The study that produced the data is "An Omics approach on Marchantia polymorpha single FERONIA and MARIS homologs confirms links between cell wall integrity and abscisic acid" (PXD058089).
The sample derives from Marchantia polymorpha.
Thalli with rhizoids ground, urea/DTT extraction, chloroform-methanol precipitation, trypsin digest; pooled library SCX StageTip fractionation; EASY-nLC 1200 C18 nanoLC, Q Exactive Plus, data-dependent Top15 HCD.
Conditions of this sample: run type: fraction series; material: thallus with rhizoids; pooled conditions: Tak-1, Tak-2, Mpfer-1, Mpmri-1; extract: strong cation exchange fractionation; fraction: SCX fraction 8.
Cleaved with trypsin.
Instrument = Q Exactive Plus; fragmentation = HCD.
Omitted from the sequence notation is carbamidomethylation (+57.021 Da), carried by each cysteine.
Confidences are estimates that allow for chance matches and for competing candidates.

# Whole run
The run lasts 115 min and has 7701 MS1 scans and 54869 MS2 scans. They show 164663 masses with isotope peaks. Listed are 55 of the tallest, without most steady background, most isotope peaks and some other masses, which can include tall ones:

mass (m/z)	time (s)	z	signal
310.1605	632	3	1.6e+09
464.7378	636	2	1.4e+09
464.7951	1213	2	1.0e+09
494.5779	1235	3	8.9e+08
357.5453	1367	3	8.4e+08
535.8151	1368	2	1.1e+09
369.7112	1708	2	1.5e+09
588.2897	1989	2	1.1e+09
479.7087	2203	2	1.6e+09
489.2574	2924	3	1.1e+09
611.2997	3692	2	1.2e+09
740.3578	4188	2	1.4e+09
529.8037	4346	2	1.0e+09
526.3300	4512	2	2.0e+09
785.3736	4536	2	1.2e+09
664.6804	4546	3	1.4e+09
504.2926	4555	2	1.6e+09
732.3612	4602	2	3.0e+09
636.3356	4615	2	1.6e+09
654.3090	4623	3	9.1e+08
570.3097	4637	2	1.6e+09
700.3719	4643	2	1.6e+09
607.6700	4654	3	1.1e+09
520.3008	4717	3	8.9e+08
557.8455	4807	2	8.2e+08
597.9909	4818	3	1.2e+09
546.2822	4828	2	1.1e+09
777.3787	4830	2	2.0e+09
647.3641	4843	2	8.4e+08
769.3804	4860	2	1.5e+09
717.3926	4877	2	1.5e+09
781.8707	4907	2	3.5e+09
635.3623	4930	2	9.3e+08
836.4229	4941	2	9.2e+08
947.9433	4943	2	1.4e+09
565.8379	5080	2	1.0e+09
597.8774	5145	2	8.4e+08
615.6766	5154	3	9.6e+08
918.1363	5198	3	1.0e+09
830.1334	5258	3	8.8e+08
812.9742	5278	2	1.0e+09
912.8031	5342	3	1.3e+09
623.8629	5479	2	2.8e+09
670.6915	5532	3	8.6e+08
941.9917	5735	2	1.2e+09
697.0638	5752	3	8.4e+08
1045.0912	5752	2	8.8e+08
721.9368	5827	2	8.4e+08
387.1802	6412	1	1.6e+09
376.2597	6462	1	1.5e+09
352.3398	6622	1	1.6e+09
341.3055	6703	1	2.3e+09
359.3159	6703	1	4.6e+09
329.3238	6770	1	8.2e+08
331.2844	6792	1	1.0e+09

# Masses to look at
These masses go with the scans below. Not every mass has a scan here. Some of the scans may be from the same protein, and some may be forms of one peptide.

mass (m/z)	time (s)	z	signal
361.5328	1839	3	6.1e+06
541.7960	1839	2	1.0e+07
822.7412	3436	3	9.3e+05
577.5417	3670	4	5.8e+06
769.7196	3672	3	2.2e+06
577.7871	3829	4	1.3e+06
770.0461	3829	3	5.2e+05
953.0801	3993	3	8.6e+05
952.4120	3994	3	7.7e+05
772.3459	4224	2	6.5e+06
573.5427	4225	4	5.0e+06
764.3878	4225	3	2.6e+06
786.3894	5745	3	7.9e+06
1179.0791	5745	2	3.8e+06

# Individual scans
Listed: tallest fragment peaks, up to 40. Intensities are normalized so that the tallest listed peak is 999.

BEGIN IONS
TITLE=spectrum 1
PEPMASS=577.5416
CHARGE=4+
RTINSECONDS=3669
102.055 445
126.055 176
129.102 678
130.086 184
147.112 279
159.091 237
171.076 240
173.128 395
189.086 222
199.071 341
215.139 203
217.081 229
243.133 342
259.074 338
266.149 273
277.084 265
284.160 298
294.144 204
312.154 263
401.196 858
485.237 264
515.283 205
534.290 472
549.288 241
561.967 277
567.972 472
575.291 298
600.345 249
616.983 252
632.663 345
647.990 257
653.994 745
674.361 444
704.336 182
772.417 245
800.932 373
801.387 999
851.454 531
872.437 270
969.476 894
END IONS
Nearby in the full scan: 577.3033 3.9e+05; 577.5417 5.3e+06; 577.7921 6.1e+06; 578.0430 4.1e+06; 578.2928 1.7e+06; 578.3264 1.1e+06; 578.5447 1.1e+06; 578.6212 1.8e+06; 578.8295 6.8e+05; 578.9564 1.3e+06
Peaks accounted for: y1 = 147.11; y5 = 575.29; y6 = 704.34; y7 = 801.39; y7^2 = 401.20; y9 = 969.48; y9^2 = 485.24; y10^2 = 549.29; y12^2 = 674.36; y14^2 = 772.42; y14^3 = 515.28; y15^2 = 800.93; y15^3 = 534.29; y16^2 = 851.45; y16^3 = 567.97; y17^3 = 616.98; b2 = 217.08; y1-18 = 129.10; y1-17 = 130.09; b2-18 = 199.07; b3-18 = 312.15; a1 = 102.06; a2 = 189.09; int IE-28 = 215.14; int IE = 243.13; int EM[+15.9949]-18 = 259.07; int PAP = 266.15; int EM[+15.9949] = 277.08; Imm-W = 159.09
Top hit: ESIEM[+15.9949]TGPVHIKPAPEANGWK
Est. probability: 99%
From: Heme-binding protein 2 (AXG93_2931s1350, A0A176VX92)

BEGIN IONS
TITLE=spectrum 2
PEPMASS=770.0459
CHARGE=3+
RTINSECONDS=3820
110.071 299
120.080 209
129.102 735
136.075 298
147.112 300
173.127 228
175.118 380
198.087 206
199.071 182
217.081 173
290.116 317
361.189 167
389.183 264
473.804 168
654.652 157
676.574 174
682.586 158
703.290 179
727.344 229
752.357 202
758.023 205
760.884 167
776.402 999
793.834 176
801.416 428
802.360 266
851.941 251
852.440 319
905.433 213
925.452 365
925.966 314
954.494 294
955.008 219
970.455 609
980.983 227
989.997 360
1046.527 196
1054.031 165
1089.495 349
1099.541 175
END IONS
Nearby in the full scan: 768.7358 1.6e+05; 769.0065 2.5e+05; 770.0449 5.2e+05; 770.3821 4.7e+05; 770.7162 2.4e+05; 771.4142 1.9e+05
Relative to scan 1, the neutral mass is about 0.98 Da heavier. Recurring here: scan 1's b2 and y1. Shifted by that mass, divided by the ion's charge: scan 1's y7 to 802.36, y9 to 970.46, y15^2 to 801.42, y16^2 to 851.94.
Peaks accounted for: y1 = 147.11; y7 = 802.36; y9 = 970.46; y15^2 = 801.42; y16^2 = 851.94; y17^2 = 925.45; y18^2 = 990.00; y19^2 = 1046.53; b2 = 217.08; y1-18 = 129.10; y18-18^2 = 980.98; b2-18 = 199.07; Imm-H = 110.07; y16^2 M+1 = 852.44
Top hit: ESIEM[+15.9949]TGPVHIKPAPEAN[+0.9840]GWK
Est. probability: 75%
From: Heme-binding protein 2 (AXG93_2931s1350, A0A176VX92), if the peptide is right

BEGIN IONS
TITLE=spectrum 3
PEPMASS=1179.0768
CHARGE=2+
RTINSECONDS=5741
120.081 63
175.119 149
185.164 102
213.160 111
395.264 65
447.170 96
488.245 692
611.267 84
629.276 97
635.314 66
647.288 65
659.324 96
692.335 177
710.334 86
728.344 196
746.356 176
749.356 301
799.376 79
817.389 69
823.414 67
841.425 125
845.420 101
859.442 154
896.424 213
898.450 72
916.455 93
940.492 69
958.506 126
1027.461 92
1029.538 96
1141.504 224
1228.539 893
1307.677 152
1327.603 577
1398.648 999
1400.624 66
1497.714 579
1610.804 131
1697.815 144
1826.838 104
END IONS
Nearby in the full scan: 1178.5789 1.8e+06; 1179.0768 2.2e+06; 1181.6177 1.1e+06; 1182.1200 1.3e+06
Peaks accounted for: y1 = 175.12; y4 = 488.25; y5 = 635.31; y6 = 692.34; y7 = 749.36; y8 = 896.42; y9 = 1027.46; y10 = 1141.50; y11 = 1228.54; y12 = 1327.60; y13 = 1398.65; y14 = 1497.71; y15 = 1610.80; y16 = 1697.82; b2 = 213.16; b6 = 659.32; b7 = 746.36; b8 = 859.44; b9 = 958.51; b10 = 1029.54; b7-18 = 728.34; b8-18 = 841.43; b9-18 = 940.49; a2 = 185.16; int STEE = 447.17; Imm-F = 120.08
Top hit: IVSTEESLVAVSNMFGGFPSER picked at isotope +1
Est. probability: 99%
From: Heme-binding protein 2 (AXG93_2931s1350, A0A176VX92)

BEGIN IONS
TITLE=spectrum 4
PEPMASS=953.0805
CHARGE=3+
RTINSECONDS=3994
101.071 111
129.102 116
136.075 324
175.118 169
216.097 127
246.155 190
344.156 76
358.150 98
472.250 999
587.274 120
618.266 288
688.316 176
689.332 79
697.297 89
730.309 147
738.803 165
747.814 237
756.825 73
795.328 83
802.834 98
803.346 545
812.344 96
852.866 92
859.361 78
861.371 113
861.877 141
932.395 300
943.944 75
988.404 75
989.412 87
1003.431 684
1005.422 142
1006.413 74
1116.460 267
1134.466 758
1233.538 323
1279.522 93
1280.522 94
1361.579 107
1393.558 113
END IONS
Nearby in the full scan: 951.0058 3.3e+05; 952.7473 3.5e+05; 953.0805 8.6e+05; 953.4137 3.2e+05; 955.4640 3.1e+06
Peaks accounted for: y1 = 175.12; y2 = 246.16; y4 = 472.25; y5 = 587.27; y6 = 688.32; y7 = 803.35; y8 = 932.40; y9 = 1003.43; y10 = 1134.47; y11 = 1233.54; y12 = 1361.58; b5 = 618.27; b8 = 859.36; b9 = 988.40; b10 = 1116.46; b11 = 1279.52; b12 = 1393.56; b12^2 = 697.30; b13^2 = 747.81; b15^2 = 861.37; y15-17^2 = 861.88; b13-18^2 = 738.80; b14-18^2 = 802.83; b15-17^2 = 852.87; int NT = 216.10; int NTQ = 344.16; int HGY = 358.15; Imm-Q = 101.07; Imm-Y = 136.08; b9 M+1 = 989.41; b11 M+1 = 1280.52
Top hit: YPHGYPGSEQYNTQVMAEDTDPEAR picked at isotope +2
Est. probability: 99%
From: Uncharacterized protein (AXG93_3242s1390, A0A176WHB5)

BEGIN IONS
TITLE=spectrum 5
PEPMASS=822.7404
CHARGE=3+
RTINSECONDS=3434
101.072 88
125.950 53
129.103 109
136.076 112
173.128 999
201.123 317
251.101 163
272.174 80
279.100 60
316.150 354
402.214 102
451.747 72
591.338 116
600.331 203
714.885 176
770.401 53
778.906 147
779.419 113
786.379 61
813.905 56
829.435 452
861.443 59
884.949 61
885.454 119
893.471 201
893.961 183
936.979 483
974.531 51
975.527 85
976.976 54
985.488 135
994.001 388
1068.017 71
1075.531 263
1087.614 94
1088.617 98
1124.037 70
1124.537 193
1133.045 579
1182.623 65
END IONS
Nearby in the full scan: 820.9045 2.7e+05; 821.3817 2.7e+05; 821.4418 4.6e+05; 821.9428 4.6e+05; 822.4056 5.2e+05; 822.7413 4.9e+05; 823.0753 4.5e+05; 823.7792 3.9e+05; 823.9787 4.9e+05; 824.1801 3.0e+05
Peaks accounted for: y2 = 272.17; y4 = 591.34; y6^2 = 402.21; y7^2 = 451.75; y10^2 = 600.33; y12^2 = 714.89; y13^2 = 778.91; y14^2 = 829.44; y15^2 = 893.47; y16^2 = 936.98; y17^2 = 994.00; y18^2 = 1075.53; y19^2 = 1133.05; b2 = 201.12; b3 = 316.15; y6-17 = 786.38; y7-17 = 885.45; y10-17 = 1182.62; y13-17^2 = 770.40; y15-17^2 = 884.95; y17-17^2 = 985.49; y19-18^2 = 1124.04; y19-17^2 = 1124.54; a2 = 173.13; int DY-28 = 251.10; int DY = 279.10; Imm-Q = 101.07; Imm-Y = 136.08
Top hit: TVDYNSQTQTQPTVVPDRYPR picked at isotope +1
Est. probability: 99%
From: Uncharacterized protein (AXG93_3242s1390, A0A176WHB5)

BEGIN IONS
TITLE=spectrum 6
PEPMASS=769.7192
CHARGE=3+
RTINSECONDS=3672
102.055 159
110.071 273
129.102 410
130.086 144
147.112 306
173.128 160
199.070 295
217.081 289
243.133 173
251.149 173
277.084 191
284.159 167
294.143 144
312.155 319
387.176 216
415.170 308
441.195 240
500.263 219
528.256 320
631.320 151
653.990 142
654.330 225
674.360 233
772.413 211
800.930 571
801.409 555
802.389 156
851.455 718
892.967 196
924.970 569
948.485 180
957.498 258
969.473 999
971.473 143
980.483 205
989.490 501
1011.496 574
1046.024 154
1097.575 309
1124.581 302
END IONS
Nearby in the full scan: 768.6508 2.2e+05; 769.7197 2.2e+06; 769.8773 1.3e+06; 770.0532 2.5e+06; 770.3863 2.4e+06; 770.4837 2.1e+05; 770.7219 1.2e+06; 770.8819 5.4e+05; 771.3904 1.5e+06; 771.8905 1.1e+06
Same neutral mass as scan 1, in a different charge state and at about the same time. The peaks in common include scan 1's b2, y1, y9, y12^2, y14^2, y15^2 and y16^2.
Peaks accounted for: y1 = 147.11; y9 = 969.47; y10 = 1097.58; y12^2 = 674.36; y14^2 = 772.41; y15^2 = 800.93; y16^2 = 851.46; y17^2 = 924.97; y18^2 = 989.49; y19^2 = 1046.02; b2 = 217.08; y1-18 = 129.10; y1-17 = 130.09; y17-64^2 = 892.97; y18-64^2 = 957.50; y18-18^2 = 980.48; b2-18 = 199.07; b3-18 = 312.16; b4-18 = 441.20; a1 = 102.06; int IE = 243.13; int HI = 251.15; int EM[+15.9949] = 277.08; Imm-H = 110.07
Top hit: ESIEM[+15.9949]TGPVHIKPAPEANGWK
Est. probability: 99%
From: Heme-binding protein 2 (AXG93_2931s1350, A0A176VX92)

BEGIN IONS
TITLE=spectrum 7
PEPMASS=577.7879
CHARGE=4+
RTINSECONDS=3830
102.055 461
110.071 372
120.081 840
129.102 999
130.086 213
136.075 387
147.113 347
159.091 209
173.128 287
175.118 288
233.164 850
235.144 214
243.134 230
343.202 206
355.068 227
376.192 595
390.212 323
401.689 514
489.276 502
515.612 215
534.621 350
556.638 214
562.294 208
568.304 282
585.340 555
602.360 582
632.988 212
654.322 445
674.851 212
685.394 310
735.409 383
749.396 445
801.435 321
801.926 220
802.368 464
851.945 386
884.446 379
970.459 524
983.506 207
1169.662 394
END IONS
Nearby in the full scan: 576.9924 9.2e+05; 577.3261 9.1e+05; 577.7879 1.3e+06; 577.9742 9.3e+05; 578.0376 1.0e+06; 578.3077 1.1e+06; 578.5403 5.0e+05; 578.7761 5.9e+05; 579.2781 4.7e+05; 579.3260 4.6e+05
Against scan 1, this peptide measures about 0.99 Da heavier. Shared peaks include that scan's y1. Shifted by that mass, divided by the ion's charge: scan 1's y7 to 802.37, y7^2 to 401.69, y9 to 970.46, y12^2 to 674.85, y14^3 to 515.61.
Peaks accounted for: y1 = 147.11; y3 = 390.21; y7 = 802.37; y7^2 = 401.69; y9 = 970.46; y12^2 = 674.85; y14^3 = 515.61; y15^3 = 534.62; y16^2 = 851.95; y16^3 = 568.30; y1-18 = 129.10; y1-17 = 130.09; a1 = 102.06; Imm-H = 110.07; Imm-W = 159.09
Top hit: ESIEM[+15.9949]TGPVHIKPAPEAN[+0.9840]GWK
Est. probability: 85%
From: Heme-binding protein 2 (AXG93_2931s1350, A0A176VX92)

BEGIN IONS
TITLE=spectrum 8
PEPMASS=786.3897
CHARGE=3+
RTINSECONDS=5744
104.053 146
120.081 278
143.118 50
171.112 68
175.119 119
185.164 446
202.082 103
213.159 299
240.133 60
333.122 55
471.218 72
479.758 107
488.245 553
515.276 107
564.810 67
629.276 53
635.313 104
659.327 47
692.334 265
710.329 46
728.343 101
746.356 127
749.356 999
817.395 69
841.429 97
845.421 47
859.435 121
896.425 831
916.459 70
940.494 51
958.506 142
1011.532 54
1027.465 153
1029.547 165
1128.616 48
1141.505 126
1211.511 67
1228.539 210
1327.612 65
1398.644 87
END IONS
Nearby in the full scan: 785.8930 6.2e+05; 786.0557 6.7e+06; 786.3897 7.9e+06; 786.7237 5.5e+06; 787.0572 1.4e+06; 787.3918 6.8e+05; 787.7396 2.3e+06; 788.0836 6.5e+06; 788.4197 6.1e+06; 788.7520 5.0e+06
Peaks accounted for: y1 = 175.12; y4 = 488.25; y5 = 635.31; y6 = 692.33; y7 = 749.36; y8 = 896.43; y9 = 1027.47; y10 = 1141.51; y11 = 1228.54; y12 = 1327.61; y13 = 1398.64; b2 = 213.16; b6 = 659.33; b7 = 746.36; b8 = 859.44; b9 = 958.51; b10 = 1029.55; b11 = 1128.62; y4-17 = 471.22; y11-17 = 1211.51; b7-18 = 728.34; b8-18 = 841.43; b9-18 = 940.49; b10-18 = 1011.53; a2 = 185.16; int VA-28 = 143.12; int VA = 171.11; int SN = 202.08; int SNM = 333.12; Imm-M = 104.05; Imm-F = 120.08
Top hit: IVSTEESLVAVSNMFGGFPSER picked at isotope +1
Est. probability: 99%
From: Heme-binding protein 2 (AXG93_2931s1350, A0A176VX92)

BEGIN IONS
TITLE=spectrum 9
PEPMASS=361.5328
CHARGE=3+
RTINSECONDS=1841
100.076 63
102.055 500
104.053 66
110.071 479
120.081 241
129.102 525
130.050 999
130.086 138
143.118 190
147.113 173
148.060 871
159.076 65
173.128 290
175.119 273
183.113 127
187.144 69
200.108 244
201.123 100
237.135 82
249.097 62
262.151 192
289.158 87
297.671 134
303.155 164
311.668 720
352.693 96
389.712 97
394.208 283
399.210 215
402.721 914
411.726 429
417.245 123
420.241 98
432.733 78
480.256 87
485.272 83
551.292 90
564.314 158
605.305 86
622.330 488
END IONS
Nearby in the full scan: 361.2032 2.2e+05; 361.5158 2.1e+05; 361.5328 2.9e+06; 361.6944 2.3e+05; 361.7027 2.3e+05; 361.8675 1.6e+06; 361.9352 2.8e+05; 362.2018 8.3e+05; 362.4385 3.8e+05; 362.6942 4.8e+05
Peaks accounted for: y1 = 148.06; b4 = 485.27; b5 = 622.33; b5^2 = 311.67; b7^2 = 411.73; y1-18 = 130.05; b2-18^2 = 120.08; b5-17 = 605.31; b5-17^2 = 303.16; b6-17^2 = 352.69; b7-18^2 = 402.72; int VT-28 = 173.13; int VT-18 = 183.11; int VT = 201.12; int VH = 237.14; Imm-E = 102.06; Imm-H = 110.07
Top hit: KQEVHVTIE
Est. probability: 99%
From: Heme-binding protein 2 (AXG93_2931s1350, A0A176VX92)

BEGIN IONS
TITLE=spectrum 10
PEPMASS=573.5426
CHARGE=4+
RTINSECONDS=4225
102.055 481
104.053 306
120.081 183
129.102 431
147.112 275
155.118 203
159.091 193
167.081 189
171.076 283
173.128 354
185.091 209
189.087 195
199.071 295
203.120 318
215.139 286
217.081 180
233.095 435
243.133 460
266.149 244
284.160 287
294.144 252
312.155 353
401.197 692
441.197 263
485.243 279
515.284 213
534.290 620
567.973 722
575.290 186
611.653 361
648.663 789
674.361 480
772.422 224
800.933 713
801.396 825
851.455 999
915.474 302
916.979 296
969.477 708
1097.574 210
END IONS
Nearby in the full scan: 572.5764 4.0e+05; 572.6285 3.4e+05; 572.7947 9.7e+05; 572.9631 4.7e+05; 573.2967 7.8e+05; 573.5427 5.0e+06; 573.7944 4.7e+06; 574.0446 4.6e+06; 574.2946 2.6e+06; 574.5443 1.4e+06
Against scan 6, the neutral mass is about 15.99 Da lighter. Shared peaks include scan 6's b2, y1, y9, y10, y12^2, y14^2, y15^2 and y16^2. Shifted by that mass, divided by the ion's charge: scan 6's y17^2 to 916.98.
Peaks accounted for: y1 = 147.11; y5 = 575.29; y7 = 801.40; y7^2 = 401.20; y9 = 969.48; y9^2 = 485.24; y10 = 1097.57; y12^2 = 674.36; y14^2 = 772.42; y14^3 = 515.28; y15^2 = 800.93; y15^3 = 534.29; y16^2 = 851.46; y16^3 = 567.97; y17^2 = 916.98; y17^3 = 611.65; b2 = 217.08; y1-18 = 129.10; b2-18 = 199.07; b3-18 = 312.16; b4-18 = 441.20; a1 = 102.06; a2 = 189.09; int IE-28 = 215.14; int MT = 233.10; int IE = 243.13; int PAP = 266.15; Imm-M = 104.05; Imm-W = 159.09
Top hit: ESIEMTGPVHIKPAPEANGWK
Est. probability: 99%
From: Heme-binding protein 2 (AXG93_2931s1350, A0A176VX92)

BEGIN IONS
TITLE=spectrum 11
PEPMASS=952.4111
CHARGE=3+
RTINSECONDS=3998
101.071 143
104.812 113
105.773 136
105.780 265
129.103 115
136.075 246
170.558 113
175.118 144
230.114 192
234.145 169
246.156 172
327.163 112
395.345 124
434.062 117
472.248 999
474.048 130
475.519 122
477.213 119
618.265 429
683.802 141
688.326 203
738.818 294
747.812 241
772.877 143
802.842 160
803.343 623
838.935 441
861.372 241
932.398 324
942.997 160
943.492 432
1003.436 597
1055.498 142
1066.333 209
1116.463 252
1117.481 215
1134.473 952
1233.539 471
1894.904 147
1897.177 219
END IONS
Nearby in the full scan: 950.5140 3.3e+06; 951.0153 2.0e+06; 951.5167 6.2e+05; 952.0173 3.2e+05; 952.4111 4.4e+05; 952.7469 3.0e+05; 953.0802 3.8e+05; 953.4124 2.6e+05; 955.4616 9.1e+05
Peaks accounted for: y1 = 175.12; y2 = 246.16; y4 = 472.25; y6 = 688.33; y7 = 803.34; y8 = 932.40; y9 = 1003.44; y10 = 1134.47; y11 = 1233.54; b5 = 618.27; b10 = 1116.46; b13^2 = 747.81; b15^2 = 861.37; b13-18^2 = 738.82; b14-18^2 = 802.84; int TQ = 230.11; Imm-Q = 101.07; Imm-Y = 136.08
Top hit: YPHGYPGSEQYNTQVMAEDTDPEAR
Est. probability: 99%
From: Uncharacterized protein (AXG93_3242s1390, A0A176WHB5)

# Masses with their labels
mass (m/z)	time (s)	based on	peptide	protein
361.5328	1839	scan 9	KQEVHVTIE	Heme-binding protein 2 (A0A176VX92)
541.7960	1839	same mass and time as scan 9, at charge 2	KQEVHVTIE	Heme-binding protein 2 (A0A176VX92)
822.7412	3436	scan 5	TVDYNSQTQTQPTVVPDRYPR picked at isotope +1	Uncharacterized protein (A0A176WHB5)
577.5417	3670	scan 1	ESIEM[+15.9949]TGPVHIKPAPEANGWK	Heme-binding protein 2 (A0A176VX92)
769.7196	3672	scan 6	ESIEM[+15.9949]TGPVHIKPAPEANGWK	Heme-binding protein 2 (A0A176VX92)
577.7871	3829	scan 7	ESIEM[+15.9949]TGPVHIKPAPEAN[+0.9840]GWK	Heme-binding protein 2 (A0A176VX92)
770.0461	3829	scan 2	ESIEM[+15.9949]TGPVHIKPAPEAN[+0.9840]GWK (uncertain)	Heme-binding protein 2 (A0A176VX92), if the peptide is right
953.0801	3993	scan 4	YPHGYPGSEQYNTQVMAEDTDPEAR picked at isotope +2	Uncharacterized protein (A0A176WHB5)
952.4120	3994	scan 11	YPHGYPGSEQYNTQVMAEDTDPEAR	Uncharacterized protein (A0A176WHB5)
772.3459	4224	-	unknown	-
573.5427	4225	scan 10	ESIEMTGPVHIKPAPEANGWK	Heme-binding protein 2 (A0A176VX92)
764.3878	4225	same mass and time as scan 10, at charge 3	ESIEMTGPVHIKPAPEANGWK	Heme-binding protein 2 (A0A176VX92)
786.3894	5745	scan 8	IVSTEESLVAVSNMFGGFPSER picked at isotope +1	Heme-binding protein 2 (A0A176VX92)
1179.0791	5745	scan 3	IVSTEESLVAVSNMFGGFPSER picked at isotope +1	Heme-binding protein 2 (A0A176VX92)

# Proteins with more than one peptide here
- Scans 1, 3, 6, 7, 8, 9 and 10: 3 peptides of Heme-binding protein 2 (AXG93_2931s1350, A0A176VX92). These scans cover residues 113-133, 158-179 and 219-227 of its 227 residues. Scan 2 may belong here too.
- Scans 4, 5 and 11: 2 peptides of Uncharacterized protein (AXG93_3242s1390, A0A176WHB5). These scans cover residues 86-110 and 227-247 of its 429 residues.